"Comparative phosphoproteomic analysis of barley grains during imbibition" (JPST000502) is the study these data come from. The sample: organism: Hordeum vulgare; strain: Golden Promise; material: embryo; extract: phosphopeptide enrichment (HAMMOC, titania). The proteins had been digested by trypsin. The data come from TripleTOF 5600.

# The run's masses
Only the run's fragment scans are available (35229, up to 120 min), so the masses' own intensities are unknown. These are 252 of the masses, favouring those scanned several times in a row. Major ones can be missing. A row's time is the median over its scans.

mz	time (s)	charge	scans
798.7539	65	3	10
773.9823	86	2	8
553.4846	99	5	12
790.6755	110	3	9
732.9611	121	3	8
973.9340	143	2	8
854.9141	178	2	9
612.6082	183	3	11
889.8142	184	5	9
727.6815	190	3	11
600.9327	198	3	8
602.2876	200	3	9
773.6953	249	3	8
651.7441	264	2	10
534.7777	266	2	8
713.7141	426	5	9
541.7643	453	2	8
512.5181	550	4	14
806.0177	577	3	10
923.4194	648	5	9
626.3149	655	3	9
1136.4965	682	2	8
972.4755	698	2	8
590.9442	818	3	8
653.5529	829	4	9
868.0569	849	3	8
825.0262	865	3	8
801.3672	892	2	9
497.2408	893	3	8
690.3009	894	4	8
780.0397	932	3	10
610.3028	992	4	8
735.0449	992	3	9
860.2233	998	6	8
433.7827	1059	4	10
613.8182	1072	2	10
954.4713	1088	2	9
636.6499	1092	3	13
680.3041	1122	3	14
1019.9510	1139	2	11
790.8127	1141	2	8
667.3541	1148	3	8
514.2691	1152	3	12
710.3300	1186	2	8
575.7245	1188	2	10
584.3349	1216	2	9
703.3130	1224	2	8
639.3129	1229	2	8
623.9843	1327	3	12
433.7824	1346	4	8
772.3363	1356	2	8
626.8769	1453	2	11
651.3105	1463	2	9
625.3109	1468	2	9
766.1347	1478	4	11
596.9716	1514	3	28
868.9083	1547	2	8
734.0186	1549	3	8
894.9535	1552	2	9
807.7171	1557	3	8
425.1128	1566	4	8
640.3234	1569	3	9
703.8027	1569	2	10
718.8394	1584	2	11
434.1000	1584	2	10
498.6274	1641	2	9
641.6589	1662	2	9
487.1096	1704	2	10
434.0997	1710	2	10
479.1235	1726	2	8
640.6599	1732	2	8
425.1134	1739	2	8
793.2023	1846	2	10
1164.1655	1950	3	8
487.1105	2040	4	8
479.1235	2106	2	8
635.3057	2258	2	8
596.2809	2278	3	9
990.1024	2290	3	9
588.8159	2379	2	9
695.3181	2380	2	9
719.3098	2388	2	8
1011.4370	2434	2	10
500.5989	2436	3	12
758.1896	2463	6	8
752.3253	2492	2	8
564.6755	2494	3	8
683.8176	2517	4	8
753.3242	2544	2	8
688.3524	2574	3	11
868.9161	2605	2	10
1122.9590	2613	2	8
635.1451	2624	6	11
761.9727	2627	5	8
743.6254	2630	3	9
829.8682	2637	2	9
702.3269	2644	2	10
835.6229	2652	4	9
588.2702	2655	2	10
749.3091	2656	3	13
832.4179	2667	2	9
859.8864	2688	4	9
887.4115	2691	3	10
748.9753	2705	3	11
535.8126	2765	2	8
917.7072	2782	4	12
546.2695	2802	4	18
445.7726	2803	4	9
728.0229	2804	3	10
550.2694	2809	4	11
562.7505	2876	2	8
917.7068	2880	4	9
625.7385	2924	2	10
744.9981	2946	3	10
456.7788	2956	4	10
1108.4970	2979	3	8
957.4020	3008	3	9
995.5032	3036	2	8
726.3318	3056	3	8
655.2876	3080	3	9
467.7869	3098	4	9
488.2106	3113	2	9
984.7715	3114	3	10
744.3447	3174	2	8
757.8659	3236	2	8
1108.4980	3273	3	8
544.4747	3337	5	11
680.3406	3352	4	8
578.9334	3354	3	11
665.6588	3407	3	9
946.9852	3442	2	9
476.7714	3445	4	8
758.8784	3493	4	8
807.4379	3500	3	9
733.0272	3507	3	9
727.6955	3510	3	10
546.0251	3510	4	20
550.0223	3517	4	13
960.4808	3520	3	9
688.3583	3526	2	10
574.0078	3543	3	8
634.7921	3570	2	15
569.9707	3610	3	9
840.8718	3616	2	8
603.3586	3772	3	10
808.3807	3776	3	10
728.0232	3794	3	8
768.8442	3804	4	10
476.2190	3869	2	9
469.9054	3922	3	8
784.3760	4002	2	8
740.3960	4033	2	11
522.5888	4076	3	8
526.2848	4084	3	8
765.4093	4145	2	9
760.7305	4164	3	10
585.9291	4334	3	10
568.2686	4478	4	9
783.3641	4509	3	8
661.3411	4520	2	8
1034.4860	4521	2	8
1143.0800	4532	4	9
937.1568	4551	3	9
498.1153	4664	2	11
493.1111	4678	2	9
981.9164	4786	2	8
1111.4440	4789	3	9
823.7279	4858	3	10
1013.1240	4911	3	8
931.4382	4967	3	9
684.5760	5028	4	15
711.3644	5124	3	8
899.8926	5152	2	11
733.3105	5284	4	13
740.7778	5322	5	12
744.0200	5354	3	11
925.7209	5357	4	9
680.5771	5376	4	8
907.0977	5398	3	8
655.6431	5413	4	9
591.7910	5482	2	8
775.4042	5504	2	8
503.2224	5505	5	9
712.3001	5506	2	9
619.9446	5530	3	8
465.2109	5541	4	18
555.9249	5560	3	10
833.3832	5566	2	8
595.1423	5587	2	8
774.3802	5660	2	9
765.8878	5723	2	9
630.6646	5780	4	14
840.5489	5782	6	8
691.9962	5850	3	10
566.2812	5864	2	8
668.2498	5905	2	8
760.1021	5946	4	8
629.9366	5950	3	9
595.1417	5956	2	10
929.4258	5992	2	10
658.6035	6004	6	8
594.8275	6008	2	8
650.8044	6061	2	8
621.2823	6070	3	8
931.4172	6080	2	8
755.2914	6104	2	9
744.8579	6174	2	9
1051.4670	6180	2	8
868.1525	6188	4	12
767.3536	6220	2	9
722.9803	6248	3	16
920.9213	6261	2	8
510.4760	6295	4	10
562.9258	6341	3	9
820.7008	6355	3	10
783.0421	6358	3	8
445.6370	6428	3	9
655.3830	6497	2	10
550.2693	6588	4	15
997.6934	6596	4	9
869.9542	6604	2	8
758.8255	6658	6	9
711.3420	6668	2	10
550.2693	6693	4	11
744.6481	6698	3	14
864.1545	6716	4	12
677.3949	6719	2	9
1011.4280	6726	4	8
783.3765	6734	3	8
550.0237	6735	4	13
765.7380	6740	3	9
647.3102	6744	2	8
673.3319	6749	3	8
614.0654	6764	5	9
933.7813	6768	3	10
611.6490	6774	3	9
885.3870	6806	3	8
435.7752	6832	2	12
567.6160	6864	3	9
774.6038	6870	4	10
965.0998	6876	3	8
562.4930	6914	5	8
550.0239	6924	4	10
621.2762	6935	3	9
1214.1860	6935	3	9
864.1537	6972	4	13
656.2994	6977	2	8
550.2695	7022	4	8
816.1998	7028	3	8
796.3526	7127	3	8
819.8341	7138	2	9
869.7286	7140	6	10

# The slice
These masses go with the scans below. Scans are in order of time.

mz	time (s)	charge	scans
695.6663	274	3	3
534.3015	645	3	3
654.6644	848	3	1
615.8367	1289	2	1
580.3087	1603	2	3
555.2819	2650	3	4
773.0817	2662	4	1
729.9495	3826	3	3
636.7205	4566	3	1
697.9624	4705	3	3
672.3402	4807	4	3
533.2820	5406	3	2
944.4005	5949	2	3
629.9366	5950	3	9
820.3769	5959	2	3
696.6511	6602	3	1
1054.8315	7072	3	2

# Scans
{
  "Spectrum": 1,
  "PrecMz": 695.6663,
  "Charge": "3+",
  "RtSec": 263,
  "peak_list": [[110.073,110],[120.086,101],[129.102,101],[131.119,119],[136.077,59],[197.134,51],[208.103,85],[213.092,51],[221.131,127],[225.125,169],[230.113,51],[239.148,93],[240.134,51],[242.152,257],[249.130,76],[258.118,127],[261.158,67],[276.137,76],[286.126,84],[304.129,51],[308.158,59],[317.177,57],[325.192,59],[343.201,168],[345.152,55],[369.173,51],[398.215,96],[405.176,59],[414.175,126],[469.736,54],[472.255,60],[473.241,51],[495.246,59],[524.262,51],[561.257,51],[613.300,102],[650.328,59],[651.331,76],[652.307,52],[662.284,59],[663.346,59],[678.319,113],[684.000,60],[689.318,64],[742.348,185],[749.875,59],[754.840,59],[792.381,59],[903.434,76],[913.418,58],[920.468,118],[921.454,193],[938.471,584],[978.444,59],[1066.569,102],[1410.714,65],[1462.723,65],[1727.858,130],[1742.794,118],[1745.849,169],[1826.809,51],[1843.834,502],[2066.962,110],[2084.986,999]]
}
Fragment matches:
- y(2) +NK, 261.158
- y(3) +H, 398.215
- y(5) +TN, 613.300
- y(6) +E, 742.348
- y(8) +PV, 938.471
- y(8)^2+, 469.736
- y(9) +K, 1066.569
- y(12)^2+ +S(ph)FQ, 754.840
- y(14) +FS, 1742.794
- y(15) +T, 1843.834
- b(2) +LQ, 242.152
- b(3) +T, 343.201
- y(1)-H2O, 129.102
- y(8)-H2O, 920.468
- y(12)-H3PO4, 1410.714
- y(15)-H3PO4, 1745.849
- y(15)-NH3, 1826.809
- y(15)-H2O^2+, 913.418
- b(2)-NH3, 225.125
- b(3)-H2O, 325.192
- b(4)-H2O, 472.255
- b(4)-NH3, 473.241
- b(8)-H3PO4, 921.454
- parent, 2084.986
- int. QT, 230.113
- int. FQ, 276.137
- int. PVETNH, 678.319
- imm H, 110.073
Match: LQTFSS(ph)FQKPVETNHNK
ID confidence: fairly confident
Other contenders: LQTFS(ph)SFQKPVETNHNK (doubtful)
The fragments leave the site open.

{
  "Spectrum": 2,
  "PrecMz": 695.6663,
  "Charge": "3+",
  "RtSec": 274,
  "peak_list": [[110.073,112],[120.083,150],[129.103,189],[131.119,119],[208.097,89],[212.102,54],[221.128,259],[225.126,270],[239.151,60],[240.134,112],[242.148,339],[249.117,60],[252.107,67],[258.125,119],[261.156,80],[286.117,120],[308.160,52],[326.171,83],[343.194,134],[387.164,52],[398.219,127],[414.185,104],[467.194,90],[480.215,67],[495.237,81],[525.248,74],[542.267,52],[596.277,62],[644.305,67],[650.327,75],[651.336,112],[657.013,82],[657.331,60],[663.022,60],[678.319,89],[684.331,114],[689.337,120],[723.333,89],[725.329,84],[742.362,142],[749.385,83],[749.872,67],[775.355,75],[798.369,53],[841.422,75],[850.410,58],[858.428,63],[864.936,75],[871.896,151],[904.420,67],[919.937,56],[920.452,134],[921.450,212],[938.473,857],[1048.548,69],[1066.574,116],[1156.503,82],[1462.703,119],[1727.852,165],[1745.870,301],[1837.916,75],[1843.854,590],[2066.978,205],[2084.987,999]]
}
The same precursor as scan 1 and at about the same time. The peaks in common include that scan's b(2), b(3), y(2), y(3), y(6), y(8), y(9) and y(15).
Fragment matches:
- y(2) +NK, 261.156
- y(3) +H, 398.219
- y(6) +ETN, 742.362
- y(7) +V, 841.422
- y(8) +P, 938.473
- y(9) +K, 1066.574
- y(13)^2+, 798.369
- y(14)^2+ +F, 871.896
- y(15) +T, 1843.854
- b(2) +LQ, 242.148
- b(3) +T, 343.194
- y(1)-H2O, 129.103
- y(4)-NH3, 495.237
- y(5)-NH3, 596.277
- y(6)-NH3, 725.329
- y(8)-H2O, 920.452
- y(9)-H2O, 1048.548
- y(13)-H3PO4^2+, 749.385
- y(15)-H3PO4, 1745.870
- b(2)-NH3, 225.126
- b(3)-NH3, 326.171
- b(8)-H3PO4, 921.450
- b(15)-NH3^2+, 904.420
- parent-H3PO4^3+, 663.022
- parent, 2084.987
- imm H, 110.073
- imm F, 120.083
Match: LQTFSS(ph)FQKPVETNHNK
ID confidence: tentative
Other contenders: LQTFS(ph)SFQKPVETNHNK (tentative)
The fragments leave the site open.

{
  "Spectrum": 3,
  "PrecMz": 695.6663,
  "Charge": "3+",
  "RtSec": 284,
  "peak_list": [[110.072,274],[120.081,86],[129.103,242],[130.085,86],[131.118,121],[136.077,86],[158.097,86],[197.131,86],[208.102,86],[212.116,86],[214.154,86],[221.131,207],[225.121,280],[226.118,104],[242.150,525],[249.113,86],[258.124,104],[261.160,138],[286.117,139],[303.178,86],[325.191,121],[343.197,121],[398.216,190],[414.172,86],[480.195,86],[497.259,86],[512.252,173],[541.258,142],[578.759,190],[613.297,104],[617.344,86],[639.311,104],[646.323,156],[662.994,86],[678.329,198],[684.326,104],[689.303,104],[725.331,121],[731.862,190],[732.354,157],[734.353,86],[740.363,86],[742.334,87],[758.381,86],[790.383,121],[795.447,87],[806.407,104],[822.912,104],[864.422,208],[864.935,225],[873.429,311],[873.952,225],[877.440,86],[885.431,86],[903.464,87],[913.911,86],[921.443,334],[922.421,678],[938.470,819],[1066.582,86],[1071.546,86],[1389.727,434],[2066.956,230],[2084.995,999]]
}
Same precursor as scan 1 and at about the same time. Recurring here: that scan's b(2), b(3), y(2), y(3), y(5), y(6), y(8) and y(9).
Fragment matches:
- y(2) +NK, 261.160
- y(3) +H, 398.216
- y(4) +N, 512.252
- y(5) +T, 613.297
- y(6) +E, 742.334
- y(8) +PV, 938.470
- y(9) +K, 1066.582
- y(15)^2+, 922.421
- b(2) +LQ, 242.150
- b(3) +T, 343.197
- y(1)-H2O, 129.103
- y(1)-NH3, 130.085
- y(6)-NH3, 725.331
- y(14)-H3PO4^2+, 822.912
- y(15)-H3PO4^2+, 873.429
- y(15)-NH3^2+, 913.911
- b(2)-NH3, 225.121
- b(3)-H2O, 325.191
- b(6)-H3PO4, 646.323
- b(8)-H3PO4, 921.443
- a(2), 214.154
- parent-H3PO4^3+, 662.994
- int. PVETN, 541.258
- imm H, 110.072
- imm F, 120.081
Match: LQTFSS(ph)FQKPVETNHNK
ID confidence: tentative
Other contenders: LQTFS(ph)SFQKPVETNHNK (tentative)
The fragments leave the site open.

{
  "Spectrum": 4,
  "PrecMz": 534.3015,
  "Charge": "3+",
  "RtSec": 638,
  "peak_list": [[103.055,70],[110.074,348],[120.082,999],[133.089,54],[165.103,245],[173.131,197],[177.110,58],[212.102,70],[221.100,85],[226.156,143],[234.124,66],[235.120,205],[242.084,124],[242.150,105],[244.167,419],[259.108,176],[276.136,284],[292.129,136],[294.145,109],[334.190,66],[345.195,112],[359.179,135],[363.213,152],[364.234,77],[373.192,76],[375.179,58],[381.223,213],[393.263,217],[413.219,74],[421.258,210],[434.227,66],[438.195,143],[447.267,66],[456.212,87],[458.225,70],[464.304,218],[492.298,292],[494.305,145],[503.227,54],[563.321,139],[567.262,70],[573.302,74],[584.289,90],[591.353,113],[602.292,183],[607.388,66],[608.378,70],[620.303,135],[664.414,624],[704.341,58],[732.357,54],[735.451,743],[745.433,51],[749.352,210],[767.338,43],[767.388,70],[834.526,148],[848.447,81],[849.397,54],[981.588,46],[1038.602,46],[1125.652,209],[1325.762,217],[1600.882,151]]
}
Fragment matches:
- y(2) +PK, 244.167
- y(3) +H, 381.223
- y(4) +L, 494.305
- y(5) +L, 607.388
- y(6) +G, 664.414
- y(7) +A, 735.451
- y(8) +V, 834.526
- y(9) +F, 981.588
- y(10) +G, 1038.602
- y(11) +S, 1125.652
- y(11)^2+, 563.321
- y(13) +TV, 1325.762
- b(2) +FQ, 276.136
- b(6), 620.303
- y(2)-H2O, 226.156
- y(3)-H2O, 363.213
- b(2)-NH3, 259.108
- b(6)-H2O, 602.292
- b(7)-H2O, 749.352
- b(8)-NH3, 849.397
- parent, 1600.882
- int. HP, 235.120
- int. AGL, 242.150
- int. SGF, 292.129
- int. LLH, 364.234
- int. GLLH, 421.258
- imm H, 110.074
- imm F, 120.082
Match: FQTVSGFVAGLLHPK
ID confidence: confident

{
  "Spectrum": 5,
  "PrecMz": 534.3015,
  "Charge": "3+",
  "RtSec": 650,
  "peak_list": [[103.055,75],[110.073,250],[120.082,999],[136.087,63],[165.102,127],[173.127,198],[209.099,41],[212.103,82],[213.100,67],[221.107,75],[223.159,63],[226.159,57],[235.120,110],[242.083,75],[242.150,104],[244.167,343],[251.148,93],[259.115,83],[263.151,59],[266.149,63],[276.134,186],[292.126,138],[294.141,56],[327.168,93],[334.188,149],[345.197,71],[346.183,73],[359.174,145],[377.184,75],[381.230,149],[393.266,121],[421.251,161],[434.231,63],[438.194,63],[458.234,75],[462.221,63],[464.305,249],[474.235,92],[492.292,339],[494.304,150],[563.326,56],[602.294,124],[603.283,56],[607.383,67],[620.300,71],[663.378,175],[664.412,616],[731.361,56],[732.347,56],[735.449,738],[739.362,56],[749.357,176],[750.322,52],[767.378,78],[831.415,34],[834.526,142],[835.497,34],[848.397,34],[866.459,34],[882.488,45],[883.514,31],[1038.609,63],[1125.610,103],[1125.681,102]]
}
Same precursor as scan 4 and at about the same time. Shared peaks include scan 4's y(3), y(4), y(5), y(6), y(7), y(8), y(10) and y(11)^2+.
Fragment matches:
- y(2) +PK, 244.167
- y(3) +H, 381.230
- y(4) +L, 494.304
- y(5) +L, 607.383
- y(6) +G, 664.412
- y(7) +A, 735.449
- y(8) +V, 834.526
- y(10) +GF, 1038.609
- y(11)^2+ +S, 563.326
- y(13)^2+ +TV, 663.378
- b(2) +FQ, 276.134
- b(3) +T, 377.184
- b(6) +VSG, 620.300
- b(7) +F, 767.378
- b(3)-H2O, 359.174
- b(4)-H2O, 458.234
- b(6)-H2O, 602.294
- b(6)-NH3, 603.283
- b(7)-H2O, 749.357
- int. HP, 235.120
- int. AGL, 242.150
- int. LH, 251.148
- imm H, 110.073
- imm F, 120.082
Match: FQTVSGFVAGLLHPK
ID confidence: confident

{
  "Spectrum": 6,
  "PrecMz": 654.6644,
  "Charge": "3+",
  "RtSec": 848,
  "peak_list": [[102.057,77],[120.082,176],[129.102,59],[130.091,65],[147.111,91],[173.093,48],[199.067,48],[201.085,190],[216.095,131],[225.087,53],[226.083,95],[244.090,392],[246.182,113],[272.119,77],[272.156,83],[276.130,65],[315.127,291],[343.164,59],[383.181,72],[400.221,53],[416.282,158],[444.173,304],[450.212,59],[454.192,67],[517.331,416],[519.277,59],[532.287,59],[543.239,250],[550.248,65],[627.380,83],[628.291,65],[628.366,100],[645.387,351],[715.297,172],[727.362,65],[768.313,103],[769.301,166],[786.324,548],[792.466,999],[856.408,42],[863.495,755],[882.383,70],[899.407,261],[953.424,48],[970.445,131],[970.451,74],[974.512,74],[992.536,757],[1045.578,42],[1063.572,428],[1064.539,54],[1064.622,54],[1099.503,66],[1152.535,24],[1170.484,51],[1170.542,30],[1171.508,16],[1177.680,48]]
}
Fragment matches:
- y(1) +K, 147.111
- y(2) +V, 246.182
- y(4) +GL, 416.282
- y(5) +T, 517.331
- y(6) +Q, 645.387
- y(7) +F, 792.466
- y(8) +A, 863.495
- y(9) +E, 992.536
- y(10) +A, 1063.572
- y(10)^2+, 532.287
- b(2) +NE, 244.090
- b(3) +A, 315.127
- b(4) +E, 444.173
- b(5) +V, 543.239
- b(7) +GD, 715.297
- b(8) +A, 786.324
- b(9) +L, 899.407
- b(10) +A, 970.445
- b(11) +E, 1099.503
- b(12) +A, 1170.542
- y(1)-H2O, 129.102
- y(6)-H2O, 627.380
- y(6)-NH3, 628.366
- y(9)-H2O, 974.512
- y(10)-H2O, 1045.578
- b(2)-H2O, 226.083
- b(8)-H2O, 768.313
- b(8)-NH3, 769.301
- b(9)-NH3, 882.383
- b(10)-NH3, 953.424
- b(12)-H2O, 1152.535
- a(2), 216.095
- int. EA-CO, 173.093
- int. EA, 201.085
- imm F, 120.082
Match: NEAEVGDALAEAFQTGLVK
ID confidence: confident

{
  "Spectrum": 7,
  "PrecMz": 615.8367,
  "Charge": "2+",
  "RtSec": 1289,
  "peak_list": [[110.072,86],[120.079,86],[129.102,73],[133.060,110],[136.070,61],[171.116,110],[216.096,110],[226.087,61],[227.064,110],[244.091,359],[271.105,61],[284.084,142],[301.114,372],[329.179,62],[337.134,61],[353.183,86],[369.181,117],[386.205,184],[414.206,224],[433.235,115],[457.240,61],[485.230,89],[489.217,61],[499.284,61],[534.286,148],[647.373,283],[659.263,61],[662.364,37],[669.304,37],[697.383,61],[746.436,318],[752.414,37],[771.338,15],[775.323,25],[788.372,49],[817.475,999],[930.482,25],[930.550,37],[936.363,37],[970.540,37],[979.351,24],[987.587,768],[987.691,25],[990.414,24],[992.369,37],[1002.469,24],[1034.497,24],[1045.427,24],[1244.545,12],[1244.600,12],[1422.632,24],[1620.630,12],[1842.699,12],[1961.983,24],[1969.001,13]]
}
Fragment matches:
- y(4), 433.235
- y(5) +T, 534.286
- y(6) +L, 647.373
- y(7) +V, 746.436
- y(8) +A, 817.475
- y(9) +I, 930.550
- y(10) +G, 987.587
- b(2) +DQ, 244.091
- b(3) +G, 301.114
- b(4) +I, 414.206
- b(5) +A, 485.230
- b(7) +VL, 697.383
- y(1)-H2O, 129.102
- y(10)-NH3, 970.540
- b(2)-NH3, 227.064
- b(3)-NH3, 284.084
- a(2), 216.096
- a(5), 457.240
- int. LTN, 329.179
Match: DQGIAVLTNATK
ID confidence: confident

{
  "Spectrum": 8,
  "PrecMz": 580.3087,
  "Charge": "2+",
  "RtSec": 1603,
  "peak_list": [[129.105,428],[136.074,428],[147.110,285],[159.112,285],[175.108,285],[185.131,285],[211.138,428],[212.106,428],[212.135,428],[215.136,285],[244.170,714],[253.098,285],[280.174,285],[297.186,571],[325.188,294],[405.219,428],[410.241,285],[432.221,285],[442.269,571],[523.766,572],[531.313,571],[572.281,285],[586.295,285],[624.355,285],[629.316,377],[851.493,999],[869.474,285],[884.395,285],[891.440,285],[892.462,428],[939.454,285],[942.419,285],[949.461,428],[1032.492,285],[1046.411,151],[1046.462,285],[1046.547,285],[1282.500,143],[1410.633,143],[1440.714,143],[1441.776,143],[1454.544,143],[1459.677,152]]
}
Fragment matches:
- y(1) +K, 147.110
- y(2) +P, 244.170
- y(4) +PT, 442.269
- y(8), 892.462
- y(9) +G, 949.461
- y(10) +P, 1046.547
- y(10)^2+, 523.766
- b(4), 325.188
- y(9)-H3PO4, 851.493
- parent-H3PO4^2+, 531.313
- int. PGG, 212.106
Match: LPGGLVT(ph)PTPK
ID confidence: confident

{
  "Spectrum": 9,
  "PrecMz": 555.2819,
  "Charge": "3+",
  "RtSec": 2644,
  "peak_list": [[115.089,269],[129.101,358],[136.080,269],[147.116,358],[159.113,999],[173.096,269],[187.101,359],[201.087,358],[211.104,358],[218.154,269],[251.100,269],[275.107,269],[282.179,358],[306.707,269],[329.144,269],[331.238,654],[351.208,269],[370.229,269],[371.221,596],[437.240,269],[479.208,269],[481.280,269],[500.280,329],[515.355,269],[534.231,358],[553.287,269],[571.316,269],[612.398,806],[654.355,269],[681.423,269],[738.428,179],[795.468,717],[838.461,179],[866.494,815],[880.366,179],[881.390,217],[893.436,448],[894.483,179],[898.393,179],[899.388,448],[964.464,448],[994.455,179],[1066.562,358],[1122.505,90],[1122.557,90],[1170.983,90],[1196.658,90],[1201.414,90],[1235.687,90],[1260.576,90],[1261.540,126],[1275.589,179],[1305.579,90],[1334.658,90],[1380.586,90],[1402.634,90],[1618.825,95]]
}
Fragment matches:
- y(1) +K, 147.116
- y(2) +A, 218.154
- y(3) +I, 331.238
- y(5) +AL, 515.355
- y(6) +P, 612.398
- y(6)^2+, 306.707
- y(9) +GGS(ph), 893.436
- b(5), 500.280
- b(6) +A, 571.316
- y(7)-H3PO4, 681.423
- y(9)-H3PO4, 795.468
- y(10)-H3PO4, 866.494
- y(13)-H2O, 1275.589
- b(3)-H2O, 282.179
- b(6)-H2O, 553.287
- b(13)-H3PO4, 1122.557
- a(2), 159.113
- int. AE, 201.087
- int. AEAG, 329.144
Match: SVIAEAEAGGS(ph)PALIAK
ID confidence: confident

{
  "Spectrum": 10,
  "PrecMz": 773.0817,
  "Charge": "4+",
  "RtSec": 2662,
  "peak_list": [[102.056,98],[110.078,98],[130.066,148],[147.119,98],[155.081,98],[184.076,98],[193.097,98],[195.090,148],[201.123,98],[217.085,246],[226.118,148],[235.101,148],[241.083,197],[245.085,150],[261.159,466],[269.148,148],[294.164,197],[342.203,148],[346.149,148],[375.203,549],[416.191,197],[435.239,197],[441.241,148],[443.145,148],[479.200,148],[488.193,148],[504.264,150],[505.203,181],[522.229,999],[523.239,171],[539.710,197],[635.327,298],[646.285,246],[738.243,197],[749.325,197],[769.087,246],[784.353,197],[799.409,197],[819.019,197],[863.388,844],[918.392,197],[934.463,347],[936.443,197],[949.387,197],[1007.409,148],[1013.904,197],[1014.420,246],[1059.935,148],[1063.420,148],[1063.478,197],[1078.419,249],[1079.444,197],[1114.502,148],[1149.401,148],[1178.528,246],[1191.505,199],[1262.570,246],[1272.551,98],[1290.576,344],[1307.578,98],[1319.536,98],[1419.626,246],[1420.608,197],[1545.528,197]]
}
Fragment matches:
- y(2) +NK, 261.159
- y(3) +N, 375.203
- y(4) +M(ox), 522.229
- y(5) +I, 635.327
- y(7) +NN, 863.388
- y(9) +EA, 1063.478
- y(10) +D, 1178.528
- y(11) +E, 1307.578
- b(2) +RH, 294.164
- b(3) +F, 441.241
- b(7), 1078.419
- b(7)^2+, 539.710
- b(8) +L, 1191.505
- b(9) +V, 1290.576
- b(10) +E, 1419.626
- b(15)^2+, 1013.904
- y(4)-NH3, 505.203
- y(7)-CH4SO, 799.409
- y(9)-H2O^2+, 523.239
- b(9)-H2O, 1272.551
- int. SE, 217.085
- int. LVE, 342.203
- imm E, 102.056
Match: RHFC(gsh)GTALVEFSEEDEANNIM(ox)NNK
ID confidence: fairly confident

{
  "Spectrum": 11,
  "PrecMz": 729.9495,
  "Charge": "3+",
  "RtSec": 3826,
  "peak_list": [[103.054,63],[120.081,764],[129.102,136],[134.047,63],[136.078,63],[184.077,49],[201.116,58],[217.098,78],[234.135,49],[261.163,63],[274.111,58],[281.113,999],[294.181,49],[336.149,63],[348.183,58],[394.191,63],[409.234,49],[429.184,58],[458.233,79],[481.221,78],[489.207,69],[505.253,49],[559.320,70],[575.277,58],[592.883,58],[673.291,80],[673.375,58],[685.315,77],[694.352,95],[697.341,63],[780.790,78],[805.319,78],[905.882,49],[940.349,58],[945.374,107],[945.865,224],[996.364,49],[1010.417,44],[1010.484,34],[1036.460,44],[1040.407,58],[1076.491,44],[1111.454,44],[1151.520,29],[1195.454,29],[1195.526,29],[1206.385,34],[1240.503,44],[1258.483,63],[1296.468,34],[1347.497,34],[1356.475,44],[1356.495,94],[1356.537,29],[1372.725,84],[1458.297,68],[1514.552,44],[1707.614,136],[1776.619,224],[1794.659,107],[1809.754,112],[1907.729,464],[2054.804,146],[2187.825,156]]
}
Fragment matches:
- y(1) +D, 134.047
- y(2) +F, 281.113
- y(3) +L, 394.191
- y(4) +S, 481.221
- y(6) +GF, 685.315
- b(4), 458.233
- b(11), 1356.475
- b(14) +M(ox)GF, 1707.614
- b(15) +S, 1794.659
- b(16) +L, 1907.729
- b(17) +F, 2054.804
- b(6)-H2O, 697.341
- b(11)-H3PO4, 1258.483
- b(14)-H3PO4^2+, 805.319
- b(15)-H2O, 1776.619
- b(16)-H3PO4, 1809.754
- b(16)-H2O^2+, 945.374
- b(16)-NH3^2+, 945.865
- parent, 2187.825
- imm F, 120.081
Match: KEEAKEES(ph)DDDM(ox)GFSLFD
ID confidence: fairly confident

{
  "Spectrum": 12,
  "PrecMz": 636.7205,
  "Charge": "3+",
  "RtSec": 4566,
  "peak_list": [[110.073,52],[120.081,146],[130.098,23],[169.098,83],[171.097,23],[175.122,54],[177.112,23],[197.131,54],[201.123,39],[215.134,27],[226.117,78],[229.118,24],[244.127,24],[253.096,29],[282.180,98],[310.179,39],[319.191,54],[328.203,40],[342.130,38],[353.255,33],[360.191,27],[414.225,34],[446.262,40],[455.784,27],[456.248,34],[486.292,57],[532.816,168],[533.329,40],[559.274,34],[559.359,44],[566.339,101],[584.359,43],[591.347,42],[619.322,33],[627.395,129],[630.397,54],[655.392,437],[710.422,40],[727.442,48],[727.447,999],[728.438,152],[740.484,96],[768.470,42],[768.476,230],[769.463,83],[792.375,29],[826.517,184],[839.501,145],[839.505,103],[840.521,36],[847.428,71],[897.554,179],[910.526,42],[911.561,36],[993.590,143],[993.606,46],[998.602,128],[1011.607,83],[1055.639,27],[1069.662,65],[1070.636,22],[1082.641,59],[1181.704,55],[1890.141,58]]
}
Fragment matches:
- y(1) +R, 175.122
- y(5), 559.359
- y(6) +A, 630.397
- y(7) +P, 727.447
- y(8) +V, 826.517
- y(9) +A, 897.554
- y(10) +T, 998.602
- y(13)^2+ +LAA, 627.395
- b(6), 584.359
- b(7) +A, 655.392
- b(7)^2+, 328.203
- b(8) +L, 768.470
- b(9) +A, 839.505
- b(10)^2+ +A, 455.784
- b(11) +T, 1011.607
- b(12) +A, 1082.641
- b(13) +V, 1181.704
- b(13)^2+, 591.347
- y(7)-NH3, 710.422
- b(6)-H2O, 566.339
- b(7)-H2O^2+, 319.191
- b(11)-H2O, 993.590
- b(12)-H2O^2+, 532.816
- a(8), 740.484
- int. PA, 169.098
- int. VP, 197.131
- int. VT, 201.123
- int. PAI, 282.180
Match: RVAVASALAATAVPAIVTAR
ID confidence: confident

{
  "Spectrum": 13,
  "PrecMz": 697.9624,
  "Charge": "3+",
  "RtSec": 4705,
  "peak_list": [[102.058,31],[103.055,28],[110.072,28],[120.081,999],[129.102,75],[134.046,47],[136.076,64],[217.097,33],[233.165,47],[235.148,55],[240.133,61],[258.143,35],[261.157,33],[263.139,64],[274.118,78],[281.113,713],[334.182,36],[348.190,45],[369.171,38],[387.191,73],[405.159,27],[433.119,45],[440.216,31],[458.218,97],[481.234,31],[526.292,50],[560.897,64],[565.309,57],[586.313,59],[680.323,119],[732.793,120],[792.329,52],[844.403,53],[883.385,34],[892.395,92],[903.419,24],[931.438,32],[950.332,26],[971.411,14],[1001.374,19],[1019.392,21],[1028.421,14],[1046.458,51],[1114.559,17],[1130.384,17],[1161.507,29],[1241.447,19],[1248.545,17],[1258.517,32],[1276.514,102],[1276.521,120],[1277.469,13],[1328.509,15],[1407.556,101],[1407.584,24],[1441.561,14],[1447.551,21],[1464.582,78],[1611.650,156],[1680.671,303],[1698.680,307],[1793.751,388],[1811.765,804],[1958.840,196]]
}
Compared with scan 11, the neutral mass is about 95.96 Da lighter. Recurring here: scan 11's y(1), y(2) and y(4). Shifted by that mass: that scan's b(14) to 1611.650, b(15) to 1698.680, b(16) to 1811.765, b(17) to 1958.840.
Fragment matches:
- y(1) +D, 134.046
- y(2) +F, 281.113
- y(4) +SL, 481.234
- b(2) +KE, 258.143
- b(3) +E, 387.191
- b(4) +A, 458.218
- b(5) +K, 586.313
- b(7) +EE, 844.403
- b(8) +S, 931.438
- b(9) +D, 1046.458
- b(10) +D, 1161.507
- b(11) +D, 1276.521
- b(12) +M, 1407.556
- b(13) +G, 1464.582
- b(13)^2+, 732.793
- b(14) +F, 1611.650
- b(15) +S, 1698.680
- b(16) +L, 1811.765
- b(17) +F, 1958.840
- y(9)-H2O, 1028.421
- b(2)-H2O, 240.133
- b(3)-H2O, 369.171
- b(4)-H2O, 440.216
- b(11)-H2O, 1258.517
- b(13)-NH3, 1447.551
- b(15)-H2O, 1680.671
- b(16)-H2O, 1793.751
- b(17)-NH3^2+, 971.411
- int. FSL, 348.190
- int. SDDD, 433.119
- imm F, 120.081
Match: KEEAKEESDDDMGFSLFD
ID confidence: confident

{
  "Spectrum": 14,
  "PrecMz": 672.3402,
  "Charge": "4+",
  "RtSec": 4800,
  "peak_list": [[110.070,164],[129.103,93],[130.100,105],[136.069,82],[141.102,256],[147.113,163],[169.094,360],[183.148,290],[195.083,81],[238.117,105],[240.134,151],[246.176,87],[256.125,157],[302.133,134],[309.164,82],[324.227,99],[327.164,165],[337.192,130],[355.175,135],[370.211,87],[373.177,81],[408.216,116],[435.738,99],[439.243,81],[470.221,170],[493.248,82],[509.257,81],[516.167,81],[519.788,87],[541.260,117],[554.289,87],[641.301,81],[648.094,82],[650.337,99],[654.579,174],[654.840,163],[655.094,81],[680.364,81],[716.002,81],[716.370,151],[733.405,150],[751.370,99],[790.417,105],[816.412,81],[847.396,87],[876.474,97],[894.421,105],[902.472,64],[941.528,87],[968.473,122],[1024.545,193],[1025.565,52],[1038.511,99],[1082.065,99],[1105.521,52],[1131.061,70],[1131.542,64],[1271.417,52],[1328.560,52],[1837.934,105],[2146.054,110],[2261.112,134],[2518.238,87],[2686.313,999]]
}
Fragment matches:
- y(1) +K, 147.113
- y(2) +V, 246.176
- y(7), 733.405
- y(8)^2+ +H, 435.738
- y(10)^2+ +PA, 519.788
- y(15)^2+, 847.396
- y(17)^2+ +LE, 968.473
- y(19) +PI, 2146.054
- y(20) +D, 2261.112
- y(20)^2+, 1131.061
- y(22)^3+ +SV, 816.412
- y(23) +A, 2518.238
- y(24)^4+ +P, 654.579
- b(2) +AP, 169.094
- b(3) +A, 240.134
- b(4) +S, 327.164
- b(6) +VD, 541.260
- y(1)-H2O, 129.103
- y(7)-NH3, 716.370
- y(11)-H3PO4^2+, 554.289
- y(17)-H3PO4, 1837.934
- y(19)-H3PO4^2+, 1024.545
- y(20)-H3PO4^2+, 1082.065
- b(21)-NH3^2+, 1105.521
- a(2), 141.102
- parent, 2686.313
- int. SVD, 302.133
- int. PIL, 324.227
- int. PASVD, 470.221
- imm H, 110.070
Match: APASVDPILENAFRS(ph)PAHGESTLVK
ID confidence: fairly confident

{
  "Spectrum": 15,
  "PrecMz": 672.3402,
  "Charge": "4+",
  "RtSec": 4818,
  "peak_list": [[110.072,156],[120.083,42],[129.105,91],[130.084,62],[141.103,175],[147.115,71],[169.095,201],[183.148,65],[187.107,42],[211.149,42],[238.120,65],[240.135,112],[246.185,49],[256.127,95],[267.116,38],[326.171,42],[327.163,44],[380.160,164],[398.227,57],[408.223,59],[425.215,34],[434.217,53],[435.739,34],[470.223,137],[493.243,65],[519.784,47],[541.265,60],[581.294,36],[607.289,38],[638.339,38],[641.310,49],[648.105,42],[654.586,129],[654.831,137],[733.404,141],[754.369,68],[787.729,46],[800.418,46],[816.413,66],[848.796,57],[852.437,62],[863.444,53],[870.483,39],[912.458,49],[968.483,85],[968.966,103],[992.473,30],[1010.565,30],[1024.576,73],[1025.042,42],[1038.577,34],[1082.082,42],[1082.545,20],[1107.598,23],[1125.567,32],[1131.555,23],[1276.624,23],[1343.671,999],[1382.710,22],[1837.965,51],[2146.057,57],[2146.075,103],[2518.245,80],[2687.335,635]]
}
Same precursor as scan 14 and at about the same time. The peaks in common include that scan's y(1), y(7), y(8)^2+, y(10)^2+, y(17)^2+, y(19), y(22)^3+ and y(23).
Fragment matches:
- y(1) +K, 147.115
- y(2) +V, 246.185
- y(7), 733.404
- y(8) +H, 870.483
- y(8)^2+, 435.739
- y(10) +PA, 1038.577
- y(10)^2+, 519.784
- y(17)^2+, 968.483
- y(19) +PI, 2146.075
- y(20)^3+ +D, 754.369
- y(22)^3+ +SV, 816.413
- y(23) +A, 2518.245
- b(2) +AP, 169.095
- b(3) +A, 240.135
- b(4) +S, 327.163
- b(6) +VD, 541.265
- y(1)-NH3, 130.084
- y(11)-H3PO4, 1107.598
- y(12)-H2O, 1343.671
- y(17)-H3PO4, 1837.965
- y(20)-H3PO4^2+, 1082.082
- b(5)-H2O, 408.223
- b(18)-NH3^2+, 968.966
- a(2), 141.103
- int. SV, 187.107
- int. DPI, 326.171
- int. PASVD, 470.223
- imm H, 110.072
- imm F, 120.083
Match: APASVDPILENAFRS(ph)PAHGESTLVK
ID confidence: fairly confident

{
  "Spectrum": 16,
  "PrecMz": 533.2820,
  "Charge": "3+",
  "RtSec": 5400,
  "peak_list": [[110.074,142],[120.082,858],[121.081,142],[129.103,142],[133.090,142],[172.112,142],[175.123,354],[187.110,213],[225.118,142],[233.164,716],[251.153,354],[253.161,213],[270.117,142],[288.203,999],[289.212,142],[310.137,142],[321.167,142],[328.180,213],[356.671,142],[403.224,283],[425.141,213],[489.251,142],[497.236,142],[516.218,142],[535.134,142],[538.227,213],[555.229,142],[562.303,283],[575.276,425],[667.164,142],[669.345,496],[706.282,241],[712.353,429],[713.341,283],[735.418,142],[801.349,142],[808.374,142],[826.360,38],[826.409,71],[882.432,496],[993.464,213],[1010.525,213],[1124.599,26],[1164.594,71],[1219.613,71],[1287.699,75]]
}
Fragment matches:
- y(2) +LR, 288.203
- y(3) +D, 403.224
- y(5) +GD, 575.276
- y(6)^2+ +H, 356.671
- y(8) +GL, 882.432
- y(10)^2+ +LQ, 562.303
- y(12)^2+ +DV, 669.345
- b(13)^2+, 712.353
- y(9)-NH3, 993.464
- y(9)-NH3^2+, 497.236
- a(2), 233.164
- int. HGDD, 425.141
- imm H, 110.074
- imm F, 120.082
Match: FLDVLQGLHGDDLR
ID confidence: confident

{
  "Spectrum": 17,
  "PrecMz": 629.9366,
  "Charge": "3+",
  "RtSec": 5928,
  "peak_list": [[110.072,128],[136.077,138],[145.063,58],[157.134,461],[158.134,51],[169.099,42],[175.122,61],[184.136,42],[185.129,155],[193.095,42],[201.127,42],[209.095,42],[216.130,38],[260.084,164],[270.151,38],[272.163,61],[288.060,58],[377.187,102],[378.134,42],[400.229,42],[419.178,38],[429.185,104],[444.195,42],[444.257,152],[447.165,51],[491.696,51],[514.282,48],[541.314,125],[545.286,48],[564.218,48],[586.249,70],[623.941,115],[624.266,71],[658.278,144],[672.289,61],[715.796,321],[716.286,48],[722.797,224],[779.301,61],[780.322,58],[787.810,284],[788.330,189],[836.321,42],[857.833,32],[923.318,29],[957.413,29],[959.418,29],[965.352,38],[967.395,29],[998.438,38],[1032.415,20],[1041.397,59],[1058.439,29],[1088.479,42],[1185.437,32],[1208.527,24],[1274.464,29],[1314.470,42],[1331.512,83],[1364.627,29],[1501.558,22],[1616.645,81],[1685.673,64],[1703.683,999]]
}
Fragment matches:
- y(1) +R, 175.122
- y(5)^2+, 491.696
- y(7) +YE, 1274.464
- y(8) +G, 1331.512
- y(9)^2+ +L, 722.797
- y(10)^2+ +D, 780.322
- y(11) +G, 1616.645
- y(12) +S, 1703.683
- b(2) +AL, 185.129
- b(3) +S, 272.163
- y(4)-NH3, 836.321
- y(5)-NH3, 965.352
- y(8)-NH3, 1314.470
- y(12)-H2O, 1685.673
- a(2), 157.134
- parent-H2O^3+, 623.941
- parent-NH3^3+, 624.266
- imm Y, 136.077
Match: ALSGDLGYEENC(gsh)RR
ID confidence: fairly confident

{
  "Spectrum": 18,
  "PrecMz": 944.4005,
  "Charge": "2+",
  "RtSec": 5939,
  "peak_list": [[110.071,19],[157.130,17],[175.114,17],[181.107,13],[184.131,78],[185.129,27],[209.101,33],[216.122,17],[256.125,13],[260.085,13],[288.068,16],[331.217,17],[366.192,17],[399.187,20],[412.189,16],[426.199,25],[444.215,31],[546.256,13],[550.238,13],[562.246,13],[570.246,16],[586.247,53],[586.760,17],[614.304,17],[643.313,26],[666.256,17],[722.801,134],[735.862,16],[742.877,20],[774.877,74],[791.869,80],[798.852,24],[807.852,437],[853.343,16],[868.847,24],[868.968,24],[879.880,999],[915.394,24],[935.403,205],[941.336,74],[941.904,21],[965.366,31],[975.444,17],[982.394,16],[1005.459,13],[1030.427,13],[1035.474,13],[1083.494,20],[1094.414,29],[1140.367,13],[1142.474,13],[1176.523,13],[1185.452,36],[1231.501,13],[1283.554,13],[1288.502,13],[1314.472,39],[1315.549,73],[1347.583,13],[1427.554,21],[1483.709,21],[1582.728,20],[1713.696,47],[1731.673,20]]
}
Fragment matches:
- y(2) +RR, 331.217
- y(4) +NC(gsh), 853.343
- y(5) +E, 982.394
- y(8)^2+ +GYE, 666.256
- y(9)^2+ +L, 722.801
- b(2) +AL, 185.129
- b(5) +SGD, 444.215
- b(7) +LG, 614.304
- b(10) +YEE, 1035.474
- b(13) +NC(gsh)R, 1713.696
- y(5)-NH3, 965.366
- y(6)-NH3, 1094.414
- y(8)-NH3, 1314.472
- y(9)-NH3, 1427.554
- b(5)-H2O, 426.199
- parent-H2O^2+, 935.403
Match: ALSGDLGYEENC(gsh)RR
ID confidence: fairly confident

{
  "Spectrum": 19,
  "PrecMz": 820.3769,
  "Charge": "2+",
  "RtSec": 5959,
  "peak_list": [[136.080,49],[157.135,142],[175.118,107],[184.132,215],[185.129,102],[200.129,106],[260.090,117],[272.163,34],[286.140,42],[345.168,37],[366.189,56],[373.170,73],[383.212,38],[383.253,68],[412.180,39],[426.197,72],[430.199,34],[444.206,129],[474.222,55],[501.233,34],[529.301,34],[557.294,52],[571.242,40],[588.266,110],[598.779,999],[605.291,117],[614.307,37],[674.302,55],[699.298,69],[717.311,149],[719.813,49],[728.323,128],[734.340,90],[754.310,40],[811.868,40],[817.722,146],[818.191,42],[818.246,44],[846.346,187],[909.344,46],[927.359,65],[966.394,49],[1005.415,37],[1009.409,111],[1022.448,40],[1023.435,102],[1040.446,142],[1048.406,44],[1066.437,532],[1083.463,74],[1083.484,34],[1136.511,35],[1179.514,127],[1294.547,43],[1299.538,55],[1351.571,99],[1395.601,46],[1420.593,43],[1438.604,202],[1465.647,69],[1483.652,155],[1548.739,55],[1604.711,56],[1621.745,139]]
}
Against scan 18, this peptide measures about 248.05 Da lighter. Shared peaks include that scan's b(2), b(5) and b(7). Shifted by that mass, divided by the ion's charge: scan 18's b(13) to 1465.647, y(4) to 605.291, y(5) to 734.340, y(9)^2+ to 598.779.
Fragment matches:
- y(1) +R, 175.118
- y(4) +NC(cam)R, 605.291
- y(5) +E, 734.340
- y(8) +GYE, 1083.463
- y(9)^2+ +L, 598.779
- y(12)^2+ +SGD, 728.323
- b(2) +AL, 185.129
- b(3) +S, 272.163
- b(5) +GD, 444.206
- b(6) +L, 557.294
- b(7) +G, 614.307
- b(13), 1465.647
- y(3)-NH3, 474.222
- y(4)-NH3, 588.266
- y(5)-NH3, 717.311
- y(6)-NH3, 846.346
- y(7)-NH3, 1009.409
- y(8)-NH3, 1066.437
- y(9)-NH3, 1179.514
- y(10)-NH3, 1294.547
- y(11)-NH3, 1351.571
- y(12)-NH3, 1438.604
- y(12)-NH3^2+, 719.813
- b(5)-H2O, 426.197
- a(2), 157.135
- a(6), 529.301
- parent-NH3^2+, 811.868
- int. SGD, 260.090
- int. GDL, 286.140
- int. LSGD, 373.170
Match: ALSGDLGYEENC(cam)RR
ID confidence: confident

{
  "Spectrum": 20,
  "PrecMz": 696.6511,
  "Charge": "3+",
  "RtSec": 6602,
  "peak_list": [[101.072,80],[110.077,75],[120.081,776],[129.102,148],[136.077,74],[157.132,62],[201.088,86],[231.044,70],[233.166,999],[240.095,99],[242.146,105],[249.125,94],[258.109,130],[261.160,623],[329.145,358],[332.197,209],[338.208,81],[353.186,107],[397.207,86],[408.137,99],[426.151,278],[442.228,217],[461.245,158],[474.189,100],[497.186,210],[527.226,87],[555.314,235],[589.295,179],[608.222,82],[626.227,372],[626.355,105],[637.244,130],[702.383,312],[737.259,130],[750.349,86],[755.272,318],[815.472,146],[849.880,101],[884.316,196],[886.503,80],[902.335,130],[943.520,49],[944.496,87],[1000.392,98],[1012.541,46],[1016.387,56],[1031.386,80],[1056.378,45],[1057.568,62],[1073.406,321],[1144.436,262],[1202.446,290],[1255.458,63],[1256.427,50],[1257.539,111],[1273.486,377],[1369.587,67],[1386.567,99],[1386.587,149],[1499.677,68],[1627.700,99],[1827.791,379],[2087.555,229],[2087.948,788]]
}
Fragment matches:
- y(3) +AC(gsh)K, 626.227
- y(4) +E, 755.272
- y(5) +E, 884.316
- y(6) +F, 1031.386
- y(8) +GN, 1202.446
- y(9) +A, 1273.486
- y(9)^2+, 637.244
- y(10) +L, 1386.567
- y(12) +QL, 1627.700
- y(14) +AE, 1827.791
- b(2) +FL, 261.160
- b(3) +A, 332.197
- b(4) +E, 461.245
- b(5) +Q, 589.295
- b(6) +L, 702.383
- b(7) +L, 815.472
- b(8) +A, 886.503
- b(9) +G, 943.520
- b(10) +N, 1057.568
- y(1)-H2O, 129.102
- y(3)-H2O, 608.222
- y(4)-H2O, 737.259
- y(9)-H2O, 1255.458
- a(2), 233.166
- parent, 2087.948
- int. AE, 201.088
- int. EQ, 258.109
- int. AEQ, 329.145
- int. LAEQ, 442.228
- imm Q, 101.072
- imm F, 120.081
Match: FLAEQLLAGNFEEAC(gsh)K
ID confidence: fairly confident

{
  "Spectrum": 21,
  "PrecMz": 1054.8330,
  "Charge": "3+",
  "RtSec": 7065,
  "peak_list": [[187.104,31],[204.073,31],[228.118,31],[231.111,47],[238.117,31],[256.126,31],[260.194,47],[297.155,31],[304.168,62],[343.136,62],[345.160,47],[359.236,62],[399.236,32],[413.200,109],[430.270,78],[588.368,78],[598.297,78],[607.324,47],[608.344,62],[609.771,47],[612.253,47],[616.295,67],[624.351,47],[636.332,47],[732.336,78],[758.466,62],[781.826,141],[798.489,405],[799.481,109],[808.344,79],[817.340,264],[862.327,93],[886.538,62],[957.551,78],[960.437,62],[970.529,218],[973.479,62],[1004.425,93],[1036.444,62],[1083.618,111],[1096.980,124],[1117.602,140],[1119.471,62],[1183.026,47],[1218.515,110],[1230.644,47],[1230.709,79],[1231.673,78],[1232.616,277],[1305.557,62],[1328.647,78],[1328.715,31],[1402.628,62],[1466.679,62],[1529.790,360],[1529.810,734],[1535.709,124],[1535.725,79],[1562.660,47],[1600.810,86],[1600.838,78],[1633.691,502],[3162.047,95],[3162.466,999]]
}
Fragment matches:
- y(3) +ALR, 359.236
- y(4) +A, 430.270
- y(8), 798.489
- y(10) +GD, 970.529
- y(11) +F, 1117.602
- y(12) +D, 1232.616
- y(15) +PSL, 1529.790
- y(16) +A, 1600.838
- b(10), 1004.425
- b(12) +DV, 1218.515
- b(12)^2+, 609.771
- b(13) +S, 1305.557
- b(16) +ADA, 1562.660
- b(16)^2+, 781.826
- b(17) +A, 1633.691
- b(17)^2+, 817.340
- b(22)^2+, 1096.980
- b(24)^2+ +GD, 1183.026
- b(29)^2+, 1402.628
- b(17)-H3PO4, 1535.709
- b(17)-H2O^2+, 808.344
- parent, 3162.466
Match: S(ph)PRPDSAAAADVSADAAPSLDFGDPASLAALR
ID confidence: fairly confident
Other contenders: SPRPDS(ph)AAAADVSADAAPSLDFGDPASLAALR (doubtful)
The fragments leave the site open.

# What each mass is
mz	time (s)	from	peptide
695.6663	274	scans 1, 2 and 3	LQTFSS(ph)FQKPVETNHNK (site uncertain)
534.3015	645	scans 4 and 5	FQTVSGFVAGLLHPK
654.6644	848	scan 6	NEAEVGDALAEAFQTGLVK
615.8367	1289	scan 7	DQGIAVLTNATK
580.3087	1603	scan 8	LPGGLVT(ph)PTPK
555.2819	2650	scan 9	SVIAEAEAGGS(ph)PALIAK
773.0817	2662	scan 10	RHFC(gsh)GTALVEFSEEDEANNIM(ox)NNK
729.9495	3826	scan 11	KEEAKEES(ph)DDDM(ox)GFSLFD
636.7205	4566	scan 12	RVAVASALAATAVPAIVTAR
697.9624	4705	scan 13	KEEAKEESDDDMGFSLFD
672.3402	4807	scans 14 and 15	APASVDPILENAFRS(ph)PAHGESTLVK
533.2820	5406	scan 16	FLDVLQGLHGDDLR
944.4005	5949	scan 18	ALSGDLGYEENC(gsh)RR
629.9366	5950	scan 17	ALSGDLGYEENC(gsh)RR
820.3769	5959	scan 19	ALSGDLGYEENC(cam)RR
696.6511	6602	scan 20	FLAEQLLAGNFEEAC(gsh)K
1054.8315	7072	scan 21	S(ph)PRPDSAAAADVSADAAPSLDFGDPASLAALR (site uncertain)